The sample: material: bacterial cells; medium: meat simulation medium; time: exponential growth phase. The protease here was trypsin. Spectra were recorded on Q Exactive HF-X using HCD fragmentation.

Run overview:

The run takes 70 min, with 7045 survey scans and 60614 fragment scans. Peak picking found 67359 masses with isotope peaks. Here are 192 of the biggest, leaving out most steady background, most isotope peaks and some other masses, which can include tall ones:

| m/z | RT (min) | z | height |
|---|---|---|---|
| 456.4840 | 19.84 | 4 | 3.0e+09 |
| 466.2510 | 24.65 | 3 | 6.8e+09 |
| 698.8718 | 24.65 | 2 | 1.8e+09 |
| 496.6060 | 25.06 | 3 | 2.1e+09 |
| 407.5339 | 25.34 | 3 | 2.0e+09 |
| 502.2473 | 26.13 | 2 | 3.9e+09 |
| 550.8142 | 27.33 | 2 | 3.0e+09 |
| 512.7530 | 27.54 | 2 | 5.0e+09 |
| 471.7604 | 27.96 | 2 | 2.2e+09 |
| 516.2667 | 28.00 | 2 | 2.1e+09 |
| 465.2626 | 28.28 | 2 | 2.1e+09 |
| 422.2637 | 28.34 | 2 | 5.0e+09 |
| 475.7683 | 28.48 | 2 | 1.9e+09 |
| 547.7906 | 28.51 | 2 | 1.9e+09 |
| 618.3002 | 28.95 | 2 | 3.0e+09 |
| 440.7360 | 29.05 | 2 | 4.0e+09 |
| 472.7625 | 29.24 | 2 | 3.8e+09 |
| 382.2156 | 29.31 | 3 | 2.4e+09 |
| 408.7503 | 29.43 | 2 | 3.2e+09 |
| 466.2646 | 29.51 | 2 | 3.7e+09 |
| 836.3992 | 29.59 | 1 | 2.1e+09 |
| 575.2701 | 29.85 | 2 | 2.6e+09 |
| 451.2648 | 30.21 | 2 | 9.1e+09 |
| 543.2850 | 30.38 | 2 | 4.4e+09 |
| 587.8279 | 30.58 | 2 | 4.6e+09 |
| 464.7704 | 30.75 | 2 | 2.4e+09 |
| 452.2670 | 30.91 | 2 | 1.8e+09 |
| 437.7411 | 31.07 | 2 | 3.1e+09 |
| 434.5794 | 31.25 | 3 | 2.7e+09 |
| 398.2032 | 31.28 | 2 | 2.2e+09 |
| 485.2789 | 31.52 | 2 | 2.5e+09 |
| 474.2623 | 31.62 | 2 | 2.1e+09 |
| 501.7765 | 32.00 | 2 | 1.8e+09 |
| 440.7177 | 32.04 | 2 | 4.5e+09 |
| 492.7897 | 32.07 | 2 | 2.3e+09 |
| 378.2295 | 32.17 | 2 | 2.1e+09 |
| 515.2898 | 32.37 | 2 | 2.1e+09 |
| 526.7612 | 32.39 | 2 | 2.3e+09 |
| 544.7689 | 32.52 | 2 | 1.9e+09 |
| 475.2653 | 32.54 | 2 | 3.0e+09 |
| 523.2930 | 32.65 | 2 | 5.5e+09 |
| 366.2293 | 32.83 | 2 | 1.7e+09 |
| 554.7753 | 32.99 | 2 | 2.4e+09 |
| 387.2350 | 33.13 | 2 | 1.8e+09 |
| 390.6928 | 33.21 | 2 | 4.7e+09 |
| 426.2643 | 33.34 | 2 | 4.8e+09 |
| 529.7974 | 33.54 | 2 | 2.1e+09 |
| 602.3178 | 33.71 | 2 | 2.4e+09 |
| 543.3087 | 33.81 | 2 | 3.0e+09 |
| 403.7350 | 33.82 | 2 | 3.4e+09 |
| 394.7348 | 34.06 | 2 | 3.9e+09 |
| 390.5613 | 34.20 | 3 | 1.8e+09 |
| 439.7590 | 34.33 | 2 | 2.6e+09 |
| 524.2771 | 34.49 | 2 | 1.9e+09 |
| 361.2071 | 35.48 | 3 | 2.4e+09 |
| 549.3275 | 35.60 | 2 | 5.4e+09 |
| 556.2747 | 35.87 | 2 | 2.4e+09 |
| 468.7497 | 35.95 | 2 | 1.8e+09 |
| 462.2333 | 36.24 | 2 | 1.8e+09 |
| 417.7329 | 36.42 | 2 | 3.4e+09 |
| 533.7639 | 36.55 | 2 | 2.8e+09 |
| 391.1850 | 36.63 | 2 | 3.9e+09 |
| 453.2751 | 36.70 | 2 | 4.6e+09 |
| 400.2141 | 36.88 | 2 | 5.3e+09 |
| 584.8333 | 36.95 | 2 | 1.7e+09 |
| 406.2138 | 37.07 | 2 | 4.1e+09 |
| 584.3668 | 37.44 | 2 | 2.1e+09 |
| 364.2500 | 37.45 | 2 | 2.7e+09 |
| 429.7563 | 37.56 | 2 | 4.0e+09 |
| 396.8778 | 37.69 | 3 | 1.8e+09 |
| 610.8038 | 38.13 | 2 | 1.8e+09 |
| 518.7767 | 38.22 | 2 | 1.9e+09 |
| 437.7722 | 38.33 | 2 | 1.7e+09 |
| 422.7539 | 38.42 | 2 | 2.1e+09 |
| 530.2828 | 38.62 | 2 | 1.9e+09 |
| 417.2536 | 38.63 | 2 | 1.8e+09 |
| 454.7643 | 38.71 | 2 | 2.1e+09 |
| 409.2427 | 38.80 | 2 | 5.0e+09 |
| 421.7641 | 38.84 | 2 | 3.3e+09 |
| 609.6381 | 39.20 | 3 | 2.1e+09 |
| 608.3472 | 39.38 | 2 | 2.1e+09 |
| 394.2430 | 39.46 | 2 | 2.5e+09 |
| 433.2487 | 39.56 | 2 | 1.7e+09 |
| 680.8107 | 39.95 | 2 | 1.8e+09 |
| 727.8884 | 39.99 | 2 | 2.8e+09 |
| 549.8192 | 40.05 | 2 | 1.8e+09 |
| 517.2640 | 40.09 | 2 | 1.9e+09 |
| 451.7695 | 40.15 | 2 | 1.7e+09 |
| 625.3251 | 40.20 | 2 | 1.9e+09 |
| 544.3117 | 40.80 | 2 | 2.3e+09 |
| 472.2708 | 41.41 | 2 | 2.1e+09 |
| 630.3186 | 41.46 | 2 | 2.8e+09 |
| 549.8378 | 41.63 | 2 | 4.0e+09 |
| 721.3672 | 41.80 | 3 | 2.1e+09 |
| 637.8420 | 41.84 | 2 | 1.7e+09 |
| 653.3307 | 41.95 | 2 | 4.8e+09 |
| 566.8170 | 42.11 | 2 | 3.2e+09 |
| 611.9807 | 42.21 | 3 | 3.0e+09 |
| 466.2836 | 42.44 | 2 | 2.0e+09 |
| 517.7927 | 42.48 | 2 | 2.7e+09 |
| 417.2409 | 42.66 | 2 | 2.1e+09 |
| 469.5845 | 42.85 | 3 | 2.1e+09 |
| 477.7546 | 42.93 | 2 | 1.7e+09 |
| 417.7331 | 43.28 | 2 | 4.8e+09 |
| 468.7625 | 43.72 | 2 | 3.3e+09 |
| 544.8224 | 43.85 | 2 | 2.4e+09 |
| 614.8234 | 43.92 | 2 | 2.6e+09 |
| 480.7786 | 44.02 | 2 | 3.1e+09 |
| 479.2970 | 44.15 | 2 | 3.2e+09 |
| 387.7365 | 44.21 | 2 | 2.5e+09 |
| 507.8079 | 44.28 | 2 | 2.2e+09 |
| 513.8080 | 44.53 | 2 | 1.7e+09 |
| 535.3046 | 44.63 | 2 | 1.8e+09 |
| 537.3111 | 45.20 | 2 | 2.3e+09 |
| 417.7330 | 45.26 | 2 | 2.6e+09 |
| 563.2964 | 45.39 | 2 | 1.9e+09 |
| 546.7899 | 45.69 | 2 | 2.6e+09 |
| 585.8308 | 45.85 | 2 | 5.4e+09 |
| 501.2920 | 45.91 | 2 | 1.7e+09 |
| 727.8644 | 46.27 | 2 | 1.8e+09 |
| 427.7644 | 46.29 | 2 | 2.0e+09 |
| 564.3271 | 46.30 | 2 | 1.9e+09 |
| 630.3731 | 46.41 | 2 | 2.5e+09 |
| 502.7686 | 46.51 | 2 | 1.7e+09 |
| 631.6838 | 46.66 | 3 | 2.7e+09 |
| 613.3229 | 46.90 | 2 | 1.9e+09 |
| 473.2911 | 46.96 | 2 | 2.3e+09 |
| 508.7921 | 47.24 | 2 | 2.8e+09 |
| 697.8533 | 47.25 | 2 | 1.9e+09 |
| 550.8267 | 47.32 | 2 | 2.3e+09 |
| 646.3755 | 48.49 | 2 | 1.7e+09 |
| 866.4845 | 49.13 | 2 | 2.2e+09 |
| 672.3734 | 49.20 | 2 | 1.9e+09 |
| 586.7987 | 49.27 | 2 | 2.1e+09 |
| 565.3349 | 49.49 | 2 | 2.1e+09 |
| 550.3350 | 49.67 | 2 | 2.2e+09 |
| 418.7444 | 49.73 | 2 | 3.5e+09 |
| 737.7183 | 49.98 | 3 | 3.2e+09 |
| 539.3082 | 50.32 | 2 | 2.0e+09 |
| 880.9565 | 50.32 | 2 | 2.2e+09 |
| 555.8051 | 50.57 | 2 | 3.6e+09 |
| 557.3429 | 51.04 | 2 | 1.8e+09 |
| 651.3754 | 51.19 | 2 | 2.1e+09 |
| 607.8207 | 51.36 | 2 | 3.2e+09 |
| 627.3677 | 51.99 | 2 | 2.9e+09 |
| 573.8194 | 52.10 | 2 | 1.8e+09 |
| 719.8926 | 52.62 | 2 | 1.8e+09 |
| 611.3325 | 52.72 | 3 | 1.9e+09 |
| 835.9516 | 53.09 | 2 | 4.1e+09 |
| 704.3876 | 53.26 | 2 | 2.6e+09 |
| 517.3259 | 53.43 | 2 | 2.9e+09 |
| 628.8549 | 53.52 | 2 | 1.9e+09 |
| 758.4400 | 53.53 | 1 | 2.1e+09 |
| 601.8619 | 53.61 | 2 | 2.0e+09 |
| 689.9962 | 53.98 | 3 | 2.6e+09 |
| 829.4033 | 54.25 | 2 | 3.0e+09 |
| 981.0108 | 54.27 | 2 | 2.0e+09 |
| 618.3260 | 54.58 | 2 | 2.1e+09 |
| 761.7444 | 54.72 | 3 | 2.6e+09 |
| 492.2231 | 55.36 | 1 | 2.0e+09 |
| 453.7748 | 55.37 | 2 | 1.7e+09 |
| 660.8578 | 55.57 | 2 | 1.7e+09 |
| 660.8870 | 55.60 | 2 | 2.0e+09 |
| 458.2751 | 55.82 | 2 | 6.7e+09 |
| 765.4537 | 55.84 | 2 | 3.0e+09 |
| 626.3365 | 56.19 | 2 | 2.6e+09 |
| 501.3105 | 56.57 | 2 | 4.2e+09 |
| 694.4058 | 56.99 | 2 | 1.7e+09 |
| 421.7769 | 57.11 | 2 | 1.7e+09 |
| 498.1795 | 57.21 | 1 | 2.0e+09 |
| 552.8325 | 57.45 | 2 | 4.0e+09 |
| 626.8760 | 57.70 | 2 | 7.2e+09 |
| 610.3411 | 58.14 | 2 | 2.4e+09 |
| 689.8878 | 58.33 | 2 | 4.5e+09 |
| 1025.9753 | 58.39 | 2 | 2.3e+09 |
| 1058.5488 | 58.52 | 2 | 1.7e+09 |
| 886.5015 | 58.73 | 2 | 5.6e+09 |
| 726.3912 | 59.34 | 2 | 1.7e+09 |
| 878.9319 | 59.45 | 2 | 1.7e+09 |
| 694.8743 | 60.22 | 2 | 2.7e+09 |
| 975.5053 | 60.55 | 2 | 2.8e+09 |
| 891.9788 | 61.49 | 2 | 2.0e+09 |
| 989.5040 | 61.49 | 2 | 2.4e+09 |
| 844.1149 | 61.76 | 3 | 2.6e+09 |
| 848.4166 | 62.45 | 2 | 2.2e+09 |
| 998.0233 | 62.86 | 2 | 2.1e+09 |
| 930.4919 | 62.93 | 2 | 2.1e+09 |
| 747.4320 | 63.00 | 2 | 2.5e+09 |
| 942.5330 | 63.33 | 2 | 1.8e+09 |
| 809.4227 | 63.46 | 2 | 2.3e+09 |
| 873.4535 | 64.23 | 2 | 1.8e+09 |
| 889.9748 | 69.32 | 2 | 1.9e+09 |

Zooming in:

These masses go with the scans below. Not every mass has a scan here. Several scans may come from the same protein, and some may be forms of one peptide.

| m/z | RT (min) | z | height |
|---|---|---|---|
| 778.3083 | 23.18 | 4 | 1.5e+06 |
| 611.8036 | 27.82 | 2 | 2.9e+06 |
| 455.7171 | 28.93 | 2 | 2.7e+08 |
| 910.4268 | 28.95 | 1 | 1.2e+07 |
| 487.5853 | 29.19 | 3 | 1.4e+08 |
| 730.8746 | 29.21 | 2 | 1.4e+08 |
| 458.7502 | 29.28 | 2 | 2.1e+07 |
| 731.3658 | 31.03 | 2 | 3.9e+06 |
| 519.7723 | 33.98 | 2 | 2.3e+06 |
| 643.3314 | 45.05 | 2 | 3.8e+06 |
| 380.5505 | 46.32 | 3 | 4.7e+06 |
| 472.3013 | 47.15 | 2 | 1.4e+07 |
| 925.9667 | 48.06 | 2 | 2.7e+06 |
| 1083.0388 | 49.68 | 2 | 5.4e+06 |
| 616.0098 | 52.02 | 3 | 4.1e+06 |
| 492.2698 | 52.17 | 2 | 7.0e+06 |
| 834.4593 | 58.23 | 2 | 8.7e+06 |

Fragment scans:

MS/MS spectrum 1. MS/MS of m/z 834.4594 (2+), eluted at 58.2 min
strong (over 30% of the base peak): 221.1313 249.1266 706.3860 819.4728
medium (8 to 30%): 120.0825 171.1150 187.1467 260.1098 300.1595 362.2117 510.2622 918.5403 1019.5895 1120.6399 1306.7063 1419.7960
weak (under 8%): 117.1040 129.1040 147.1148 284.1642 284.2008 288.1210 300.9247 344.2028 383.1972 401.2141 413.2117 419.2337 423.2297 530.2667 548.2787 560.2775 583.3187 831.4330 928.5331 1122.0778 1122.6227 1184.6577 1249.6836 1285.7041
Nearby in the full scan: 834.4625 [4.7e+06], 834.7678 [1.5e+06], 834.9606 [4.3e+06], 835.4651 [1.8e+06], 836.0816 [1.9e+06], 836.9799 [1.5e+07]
First choice: TFLGETTVIPVSFEK (firm)
Protein: LacI family DNA-binding transcriptional regulator (C122C_1314, A0A9Q3XST2)
Interpreted peaks:
ion	m/z
y6	706.3860
b2	249.1266
a2	221.1313
y7	819.4728
y12	1306.7063
y10	1120.6399
y9	1019.5895
y4	510.2622
y8	918.5403
b3	362.2117
internal-LGE	300.1595
imm F	120.0825
internal-LG	171.1150
y13	1419.7960
internal-PVSFE	560.2775
y11	1249.6836
b5-H2O	530.2667
b5	548.2787
b4	419.2337
b8-H2O	831.4330
internal-GET	288.1210
y1-H2O	129.1040
y3	423.2297
y1	147.1148
internal-PVS	284.1642
b3-H2O	344.2028

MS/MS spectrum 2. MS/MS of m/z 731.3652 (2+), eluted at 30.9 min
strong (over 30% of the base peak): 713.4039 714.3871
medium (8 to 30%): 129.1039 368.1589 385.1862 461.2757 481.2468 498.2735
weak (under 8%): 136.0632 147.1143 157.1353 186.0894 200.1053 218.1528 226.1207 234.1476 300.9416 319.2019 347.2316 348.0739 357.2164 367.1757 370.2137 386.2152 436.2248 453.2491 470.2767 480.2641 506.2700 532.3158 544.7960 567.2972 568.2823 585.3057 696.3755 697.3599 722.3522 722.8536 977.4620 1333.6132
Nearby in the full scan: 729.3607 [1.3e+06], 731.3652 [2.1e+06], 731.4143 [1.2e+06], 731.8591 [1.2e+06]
First choice: KDIQDN[Deamidated]DELATAK (fair)
Protein: ATP-dependent zinc metalloprotease FtsH (ftsH, A0A9Q3SWY9), if the peptide is right
Interpreted peaks:
ion	m/z
y1-H2O	129.1039
p-NH3²⁺	722.8536
y1	147.1143
p-H2O²⁺	722.3522
y9	977.4620
y2	218.1528
y12	1333.6132
b2-H2O	226.1207
b3	357.2164
y3	319.2019

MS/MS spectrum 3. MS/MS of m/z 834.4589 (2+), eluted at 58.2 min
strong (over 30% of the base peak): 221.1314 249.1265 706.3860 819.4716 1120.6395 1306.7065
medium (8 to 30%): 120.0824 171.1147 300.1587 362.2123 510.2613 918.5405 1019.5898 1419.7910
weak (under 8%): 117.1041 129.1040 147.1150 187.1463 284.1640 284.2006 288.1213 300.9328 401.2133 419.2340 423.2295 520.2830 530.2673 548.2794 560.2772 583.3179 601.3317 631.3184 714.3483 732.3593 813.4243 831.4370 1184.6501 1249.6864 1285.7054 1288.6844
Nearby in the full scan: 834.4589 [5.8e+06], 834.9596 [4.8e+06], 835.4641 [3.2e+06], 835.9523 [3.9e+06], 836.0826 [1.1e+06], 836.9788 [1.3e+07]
The same precursor as scan 1 and at about the same time. Shared peaks include that scan's y6, y7, y8, y9, y10, y11, y12 and y13.
First choice: TFLGETTVIPVSFEK (firm)
Protein: LacI family DNA-binding transcriptional regulator (C122C_1314, A0A9Q3XST2)
Interpreted peaks:
ion	m/z
y6	706.3860
b2	249.1265
a2	221.1314
y7	819.4716
y12	1306.7065
y10	1120.6395
y9	1019.5898
y8	918.5405
y4	510.2613
b3	362.2123
y13	1419.7910
imm F	120.0824
internal-LGE	300.1587
internal-LG	171.1147
y11	1249.6864
b5-H2O	530.2673
b5	548.2794
b4	419.2340
internal-PVSFE	560.2772
b8-H2O	831.4370
y1	147.1150
y3	423.2295
internal-PVS	284.1640
internal-GET	288.1213
y12-H2O	1288.6844
b7-H2O	732.3593
a5	520.2830
y1-H2O	129.1040
b6-H2O	631.3184

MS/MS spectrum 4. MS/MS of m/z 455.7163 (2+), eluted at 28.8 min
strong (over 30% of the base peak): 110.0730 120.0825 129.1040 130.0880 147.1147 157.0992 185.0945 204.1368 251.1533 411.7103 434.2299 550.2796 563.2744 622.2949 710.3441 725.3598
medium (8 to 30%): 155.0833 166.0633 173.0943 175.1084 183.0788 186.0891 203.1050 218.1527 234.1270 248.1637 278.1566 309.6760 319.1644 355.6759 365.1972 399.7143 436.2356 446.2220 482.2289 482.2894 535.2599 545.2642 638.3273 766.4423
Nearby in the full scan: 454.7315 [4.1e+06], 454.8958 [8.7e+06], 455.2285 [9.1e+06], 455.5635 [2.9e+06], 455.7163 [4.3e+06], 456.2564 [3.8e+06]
First choice: EAFEDATK (firm)
Protein: ATP-dependent zinc metalloprotease FtsH (ftsH, A0A9Q3SWY9)
Interpreted peaks:
ion	m/z
imm F	120.0825
y1-NH3	130.0880
y1-H2O	129.1040
y1	147.1147
y5	563.2744
y4	434.2299
y6	710.3441
a2	173.0943
y5-H2O	545.2642
b2-H2O	183.0788
y6²⁺	355.6759
y2	248.1637

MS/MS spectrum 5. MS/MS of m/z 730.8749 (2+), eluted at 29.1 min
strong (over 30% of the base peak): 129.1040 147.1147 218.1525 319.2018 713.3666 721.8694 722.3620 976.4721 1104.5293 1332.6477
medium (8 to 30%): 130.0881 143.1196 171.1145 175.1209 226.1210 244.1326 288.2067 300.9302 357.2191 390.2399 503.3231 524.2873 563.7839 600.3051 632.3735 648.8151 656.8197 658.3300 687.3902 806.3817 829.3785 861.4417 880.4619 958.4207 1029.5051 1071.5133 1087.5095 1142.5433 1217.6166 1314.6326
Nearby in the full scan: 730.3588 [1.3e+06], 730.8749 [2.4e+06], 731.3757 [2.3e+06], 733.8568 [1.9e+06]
First choice: KDIQDNDELATAK (firm)
Protein: ATP-dependent zinc metalloprotease FtsH (ftsH, A0A9Q3SWY9)
Interpreted peaks:
ion	m/z
y1-H2O	129.1040
p-NH3²⁺	722.3620
y1	147.1147
y3	319.2018
y2	218.1525
y9	976.4721
y10	1104.5293
p-H2O²⁺	721.8694
y12	1332.6477
y11	1217.6166
y4	390.2399
b2	244.1326
b8	958.4207
b3	357.2191
y8	861.4417
b2-H2O	226.1210
b10	1142.5433
b5	600.3051
b12-H2O²⁺	648.8151
y6	632.3735
b9	1071.5133
y10-NH3	1087.5095
y1-NH3	130.0881
y5	503.3231
b12	1314.6326
b7	829.3785

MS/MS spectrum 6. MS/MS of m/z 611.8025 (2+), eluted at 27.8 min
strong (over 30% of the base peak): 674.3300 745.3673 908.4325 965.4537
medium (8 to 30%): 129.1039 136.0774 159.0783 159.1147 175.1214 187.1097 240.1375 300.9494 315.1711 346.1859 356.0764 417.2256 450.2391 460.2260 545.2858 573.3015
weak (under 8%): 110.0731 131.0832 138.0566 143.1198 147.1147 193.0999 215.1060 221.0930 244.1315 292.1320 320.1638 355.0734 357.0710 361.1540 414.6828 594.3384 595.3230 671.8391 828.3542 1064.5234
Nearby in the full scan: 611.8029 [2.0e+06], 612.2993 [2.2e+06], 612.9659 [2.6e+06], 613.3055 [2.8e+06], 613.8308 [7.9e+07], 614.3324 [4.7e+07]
First choice: ASVGYAEQAGNR (firm)
Protein: ATP-dependent zinc metalloprotease FtsH (ftsH, A0A9Q3SWY9)
Interpreted peaks:
ion	m/z
y9	965.4537
y7	745.3673
y6	674.3300
y8	908.4325
b3-H2O	240.1375
imm Y	136.0774
y5	545.2858
y4	417.2256
b2	159.0783
b4	315.1711
y3	346.1859
internal-SV	187.1097
y1	175.1214
internal-SV-CO	159.1147
b5-H2O	460.2260
a2	131.0832
internal-GY	221.0930
internal-GY-CO	193.0999
y10	1064.5234
internal-SVG	244.1315
internal-VGY	320.1638
internal-GYA	292.1320

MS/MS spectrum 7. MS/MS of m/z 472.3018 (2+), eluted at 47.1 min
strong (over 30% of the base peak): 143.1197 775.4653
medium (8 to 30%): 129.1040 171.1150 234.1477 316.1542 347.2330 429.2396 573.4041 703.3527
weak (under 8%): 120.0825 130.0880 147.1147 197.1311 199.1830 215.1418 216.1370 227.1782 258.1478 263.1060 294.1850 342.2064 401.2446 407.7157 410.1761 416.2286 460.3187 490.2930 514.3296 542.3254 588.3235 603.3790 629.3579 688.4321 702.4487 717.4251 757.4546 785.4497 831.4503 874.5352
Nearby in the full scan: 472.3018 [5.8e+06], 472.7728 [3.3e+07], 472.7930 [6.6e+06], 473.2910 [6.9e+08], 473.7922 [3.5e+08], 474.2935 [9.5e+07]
First choice: LLLQIESK (good)
Protein: LacI family DNA-binding transcriptional regulator (C122C_1314, A0A9Q3XST2)
Interpreted peaks:
ion	m/z
y1-H2O	129.1040
y2	234.1477
y1	147.1147
a2	199.1830
b2	227.1782
y6	717.4251
y1-NH3	130.0880
y2-H2O	216.1370

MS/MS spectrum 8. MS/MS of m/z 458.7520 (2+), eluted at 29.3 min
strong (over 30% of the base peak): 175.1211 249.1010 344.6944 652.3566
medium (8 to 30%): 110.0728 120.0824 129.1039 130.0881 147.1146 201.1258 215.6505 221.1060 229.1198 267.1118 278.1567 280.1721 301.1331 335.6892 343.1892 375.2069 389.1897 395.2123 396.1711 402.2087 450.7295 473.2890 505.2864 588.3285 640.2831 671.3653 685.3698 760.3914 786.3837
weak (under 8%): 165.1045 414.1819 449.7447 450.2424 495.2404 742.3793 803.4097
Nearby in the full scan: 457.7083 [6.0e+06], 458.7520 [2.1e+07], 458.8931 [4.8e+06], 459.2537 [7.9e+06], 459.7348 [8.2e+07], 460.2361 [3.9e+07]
First choice: IDEEVRR (good)
Protein: ATP-dependent zinc metalloprotease FtsH (ftsH, A0A9Q3SWY9)
Interpreted peaks:
ion	m/z
y5²⁺	344.6944
y1	175.1211
y6-NH3	786.3837
y6²⁺	402.2087
y4²⁺	280.1721
b2	229.1198
y5-H2O²⁺	335.6892
a2	201.1258
y6	803.4097
b6	742.3793
p-NH3²⁺	450.2424
p-H2O²⁺	449.7447

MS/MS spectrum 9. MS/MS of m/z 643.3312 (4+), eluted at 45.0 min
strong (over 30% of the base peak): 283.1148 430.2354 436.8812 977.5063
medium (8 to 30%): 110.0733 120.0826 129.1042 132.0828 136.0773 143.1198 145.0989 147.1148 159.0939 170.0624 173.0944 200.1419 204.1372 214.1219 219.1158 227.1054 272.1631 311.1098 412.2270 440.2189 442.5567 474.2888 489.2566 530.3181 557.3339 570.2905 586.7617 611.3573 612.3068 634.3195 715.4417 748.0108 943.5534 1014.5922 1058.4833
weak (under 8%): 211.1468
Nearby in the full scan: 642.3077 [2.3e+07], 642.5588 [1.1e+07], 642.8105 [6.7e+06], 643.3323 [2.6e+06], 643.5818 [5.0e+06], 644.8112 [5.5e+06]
First choice: not identified

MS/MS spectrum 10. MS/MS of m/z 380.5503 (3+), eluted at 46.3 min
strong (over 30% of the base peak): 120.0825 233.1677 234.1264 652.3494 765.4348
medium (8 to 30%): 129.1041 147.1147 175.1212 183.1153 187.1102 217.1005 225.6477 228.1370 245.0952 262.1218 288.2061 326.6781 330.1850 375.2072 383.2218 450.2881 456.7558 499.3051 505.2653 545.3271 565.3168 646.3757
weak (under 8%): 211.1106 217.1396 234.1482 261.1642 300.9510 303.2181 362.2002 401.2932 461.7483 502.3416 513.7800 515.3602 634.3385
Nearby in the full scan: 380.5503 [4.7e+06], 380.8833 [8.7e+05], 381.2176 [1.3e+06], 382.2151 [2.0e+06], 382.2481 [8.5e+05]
First choice: INFISDFKR (firm)
Protein: LacI family DNA-binding transcriptional regulator (C122C_1314, A0A9Q3XST2)
Interpreted peaks:
ion	m/z
y5	652.3494
imm F	120.0825
internal-NF-CO	234.1264
y6	765.4348
internal-FI-CO	233.1677
y1	175.1212
internal-NF	262.1218
y3²⁺	225.6477
y3	450.2881
y5²⁺	326.6781
y8-NH3²⁺	505.2653
y6²⁺	383.2218
b2	228.1370
y7²⁺	456.7558
b3	375.2072
y4	565.3168
internal-FI	261.1642
b2-NH3	211.1106
y8²⁺	513.7800
y2	303.2181
y5-H2O	634.3385

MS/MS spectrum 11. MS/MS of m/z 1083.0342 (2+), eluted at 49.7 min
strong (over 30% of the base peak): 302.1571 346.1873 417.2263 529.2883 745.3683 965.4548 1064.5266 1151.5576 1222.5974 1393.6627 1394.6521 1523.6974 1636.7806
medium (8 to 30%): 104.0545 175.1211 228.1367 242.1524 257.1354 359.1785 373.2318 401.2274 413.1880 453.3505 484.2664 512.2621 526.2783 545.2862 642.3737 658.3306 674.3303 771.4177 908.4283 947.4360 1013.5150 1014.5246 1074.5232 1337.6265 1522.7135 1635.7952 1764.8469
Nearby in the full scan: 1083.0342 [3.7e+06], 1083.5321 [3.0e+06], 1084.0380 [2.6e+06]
Relative to scan 6, this peptide measures about 942.46 Da heavier. The peaks in common include that scan's y3, y4, y5, y6, y7, y8, y9 and y10.
First choice: LGMVQLEGN[Deamidated]ASVGYAEQAGNR (firm)
Protein: ATP-dependent zinc metalloprotease FtsH (ftsH, A0A9Q3SWY9)
Interpreted peaks:
ion	m/z
y9	965.4548
y14	1394.6521
y11	1151.5576
y15	1523.6974
b3	302.1571
y7	745.3683
y12	1222.5974
y10	1064.5266
b5	529.2883
y3	346.1873
y16	1636.7806
y4	417.2263
y13	1337.6265
y5	545.2862
a4	373.2318
b4	401.2274
y6	674.3303
y8	908.4283
imm M	104.0545
b6	642.3737
b7	771.4177
internal-VQ	228.1367
y1	175.1211
internal-QL	242.1524
b5-NH3	512.2621
y17	1764.8469
internal-MVQ	359.1785
p-NH3²⁺	1074.5232

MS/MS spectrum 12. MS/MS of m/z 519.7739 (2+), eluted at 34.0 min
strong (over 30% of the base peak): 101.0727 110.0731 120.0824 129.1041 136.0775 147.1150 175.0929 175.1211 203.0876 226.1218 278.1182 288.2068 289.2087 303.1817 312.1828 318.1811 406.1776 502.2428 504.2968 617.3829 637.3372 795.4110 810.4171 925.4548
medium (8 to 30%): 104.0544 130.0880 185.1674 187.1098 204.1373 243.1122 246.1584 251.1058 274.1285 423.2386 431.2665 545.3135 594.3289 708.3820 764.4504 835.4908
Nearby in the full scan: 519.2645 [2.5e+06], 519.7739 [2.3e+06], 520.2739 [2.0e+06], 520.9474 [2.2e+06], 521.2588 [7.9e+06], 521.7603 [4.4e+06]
First choice: GSVSNYINGK (good)
Protein: LacI family DNA-binding transcriptional regulator (C122C_1314, A0A9Q3XST2)
Interpreted peaks:
ion	m/z
imm Y	136.0775
y7	795.4110
y1-H2O	129.1041
y1	147.1150
y3	318.1811
b3-H2O	226.1218
y1-NH3	130.0880
y6	708.3820
y2-NH3	187.1098
y2	204.1373
y4	431.2665
y5	594.3289

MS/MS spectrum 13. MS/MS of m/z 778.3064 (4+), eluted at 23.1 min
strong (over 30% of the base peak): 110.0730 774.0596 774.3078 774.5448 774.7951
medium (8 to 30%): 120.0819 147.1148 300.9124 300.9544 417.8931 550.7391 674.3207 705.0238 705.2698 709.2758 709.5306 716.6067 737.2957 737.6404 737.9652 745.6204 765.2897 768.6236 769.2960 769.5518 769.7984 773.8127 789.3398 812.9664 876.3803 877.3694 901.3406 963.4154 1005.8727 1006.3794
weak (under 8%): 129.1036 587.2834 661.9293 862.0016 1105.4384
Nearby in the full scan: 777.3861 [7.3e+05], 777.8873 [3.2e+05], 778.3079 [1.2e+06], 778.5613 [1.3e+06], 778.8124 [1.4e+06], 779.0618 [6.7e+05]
First choice: FENHDEEPENDDHSEADHSSDSPNNDK (good)
Protein: ATP-dependent zinc metalloprotease FtsH (ftsH, A0A9Q3SWY9)
Interpreted peaks:
ion	m/z
p-NH3⁴⁺ M+1	774.3078
p-NH3⁴⁺	774.0596
imm H	110.0730
b7	901.3406
p-H2O⁴⁺	773.8127
b17²⁺ M+1	1006.3794
y20³⁺	737.2957
y9	963.4154
y8	876.3803
y6	674.3207
b18³⁺	716.6067
y25⁴⁺	709.2758
b21³⁺	812.9664
b17²⁺	1005.8727
b19³⁺	745.6204
y25⁴⁺ M+1	709.5306
y1	147.1148
y10²⁺	550.7391
imm F	120.0819
y7	789.3398
y1-H2O	129.1036
y20²⁺	1105.4384
y18³⁺	661.9293
y5	587.2834

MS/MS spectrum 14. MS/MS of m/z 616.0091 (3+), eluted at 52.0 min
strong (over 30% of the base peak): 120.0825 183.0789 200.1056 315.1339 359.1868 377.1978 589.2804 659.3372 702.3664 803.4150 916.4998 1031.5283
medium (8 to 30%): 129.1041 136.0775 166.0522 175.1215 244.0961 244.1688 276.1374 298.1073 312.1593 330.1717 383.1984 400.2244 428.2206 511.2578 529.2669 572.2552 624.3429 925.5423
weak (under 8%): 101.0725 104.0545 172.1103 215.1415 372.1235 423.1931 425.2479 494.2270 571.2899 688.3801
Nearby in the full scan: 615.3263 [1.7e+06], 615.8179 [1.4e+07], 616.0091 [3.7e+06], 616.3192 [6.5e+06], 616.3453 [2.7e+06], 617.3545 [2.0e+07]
First choice: IKEAIAALDYVPNAMAR (fair)
Protein: LacI family DNA-binding transcriptional regulator (C122C_1314, A0A9Q3XST2), if the peptide is right
Interpreted peaks:
ion	m/z
y3	377.1978
y3-H2O	359.1868
y6	659.3372
y6²⁺	330.1717
imm Y	136.0775
y1	175.1215
b9	925.5423
b4-NH3	425.2479
imm M	104.0545

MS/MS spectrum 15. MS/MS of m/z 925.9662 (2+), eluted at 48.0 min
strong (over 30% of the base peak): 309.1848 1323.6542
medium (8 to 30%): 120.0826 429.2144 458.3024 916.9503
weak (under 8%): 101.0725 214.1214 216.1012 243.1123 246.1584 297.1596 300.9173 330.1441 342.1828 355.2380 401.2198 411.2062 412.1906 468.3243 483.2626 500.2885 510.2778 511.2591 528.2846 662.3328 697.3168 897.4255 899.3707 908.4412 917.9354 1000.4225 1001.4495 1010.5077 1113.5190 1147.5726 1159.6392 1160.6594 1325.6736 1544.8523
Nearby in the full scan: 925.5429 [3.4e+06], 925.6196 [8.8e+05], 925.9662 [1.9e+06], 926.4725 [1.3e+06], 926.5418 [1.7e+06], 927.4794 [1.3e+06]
First choice: VSQNVPLITSDNYMGGR (good)
Protein: LacI family DNA-binding transcriptional regulator (C122C_1314, A0A9Q3XST2)
Interpreted peaks:
ion	m/z
y12	1323.6542
p-H2O²⁺	916.9503
b4	429.2144
b5	528.2846
y9	1000.4225
b5-NH3	511.2591
a5	500.2885
y6	697.3168
a4	401.2198
internal-SQN	330.1441
b3-H2O	297.1596
y10	1113.5190
y8	899.3707
imm Q	101.0725
internal-QNV	342.1828
b5-H2O	510.2778
b4-H2O	411.2062
y12²⁺	662.3328
b4-NH3	412.1906

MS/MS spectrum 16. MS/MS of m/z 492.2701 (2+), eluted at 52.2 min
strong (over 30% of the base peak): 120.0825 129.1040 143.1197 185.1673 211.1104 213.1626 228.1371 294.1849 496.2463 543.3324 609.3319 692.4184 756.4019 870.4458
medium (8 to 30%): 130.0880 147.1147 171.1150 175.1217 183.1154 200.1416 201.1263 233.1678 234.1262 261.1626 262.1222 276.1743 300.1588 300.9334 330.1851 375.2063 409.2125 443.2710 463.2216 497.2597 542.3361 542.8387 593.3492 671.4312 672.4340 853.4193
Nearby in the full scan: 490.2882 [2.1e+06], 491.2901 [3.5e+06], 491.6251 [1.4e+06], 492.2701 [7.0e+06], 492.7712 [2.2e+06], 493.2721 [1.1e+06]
Against scan 10, this peptide measures about 156.10 Da lighter. The peaks in common include that scan's b2 and b3. Moved by the same mass: scan 10's y2 to 147.1147 (y1 here), y3 to 294.1849 (y2 here), y4 to 409.2125 (y3 here), y5 to 496.2463 (y4 here), y6 to 609.3319 (y5 here).
First choice: INFISDFK (firm)
Protein: LacI family DNA-binding transcriptional regulator (C122C_1314, A0A9Q3XST2)
Interpreted peaks:
ion	m/z
y6	756.4019
y2	294.1849
y4	496.2463
b2	228.1371
y7	870.4458
y1-H2O	129.1040
y5	609.3319
imm F	120.0825
b2-NH3	211.1104
internal-IS-H2O	183.1154
y1	147.1147
y7-NH3	853.4193
b3	375.2063
a2	200.1416
y3	409.2125
internal-FI-CO	233.1678
internal-NF	262.1222
internal-IS	201.1263
internal-NF-CO	234.1262
internal-FI	261.1626
y1-NH3	130.0880
internal-FISD	463.2216
y2-H2O	276.1743

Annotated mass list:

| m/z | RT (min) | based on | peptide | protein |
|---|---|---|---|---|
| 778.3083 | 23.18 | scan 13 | FENHDEEPENDDHSEADHSSDSPNNDK | ftsH |
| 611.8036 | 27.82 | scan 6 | ASVGYAEQAGNR | ftsH |
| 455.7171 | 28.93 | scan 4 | EAFEDATK | ftsH |
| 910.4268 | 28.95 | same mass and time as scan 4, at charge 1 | EAFEDATK | ftsH |
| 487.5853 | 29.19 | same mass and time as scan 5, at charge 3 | KDIQDNDELATAK | ftsH |
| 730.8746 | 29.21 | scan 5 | KDIQDNDELATAK | ftsH |
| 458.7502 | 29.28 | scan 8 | IDEEVRR | ftsH |
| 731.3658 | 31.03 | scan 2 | KDIQDN[Deamidated]DELATAK (uncertain) | ftsH, if the peptide is right |
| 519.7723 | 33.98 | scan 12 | GSVSNYINGK | LacI family DNA-binding transcriptional regulator (A0A9Q3XST2) |
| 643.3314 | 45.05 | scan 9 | unknown | - |
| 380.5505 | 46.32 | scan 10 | INFISDFKR | LacI family DNA-binding transcriptional regulator (A0A9Q3XST2) |
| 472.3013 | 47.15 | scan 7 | LLLQIESK | LacI family DNA-binding transcriptional regulator (A0A9Q3XST2) |
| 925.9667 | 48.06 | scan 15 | VSQNVPLITSDNYMGGR | LacI family DNA-binding transcriptional regulator (A0A9Q3XST2) |
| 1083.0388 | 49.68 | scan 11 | LGMVQLEGN[Deamidated]ASVGYAEQAGNR | ftsH |
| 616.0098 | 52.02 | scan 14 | IKEAIAALDYVPNAMAR (uncertain) | LacI family DNA-binding transcriptional regulator (A0A9Q3XST2), if the peptide is right |
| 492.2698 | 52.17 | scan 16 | INFISDFK | LacI family DNA-binding transcriptional regulator (A0A9Q3XST2) |
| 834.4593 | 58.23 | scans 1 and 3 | TFLGETTVIPVSFEK | LacI family DNA-binding transcriptional regulator (A0A9Q3XST2) |

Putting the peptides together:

- Scans 1, 3, 7, 10, 12, 15 and 16: 6 peptides of LacI family DNA-binding transcriptional regulator (C122C_1314, A0A9Q3XST2). These scans cover residues 13-22, 140-156, 209-217, 295-302 and 306-320 of its 325 residues. Scan 14 may belong here too.
- Scans 4, 5, 6, 8, 11 and 13: 6 peptides of ATP-dependent zinc metalloprotease FtsH (ftsH, A0A9Q3SWY9). These scans cover residues 546-566, 576-582, 586-593, 632-644 and 664-690 of its 695 residues. Scan 2 may belong here too.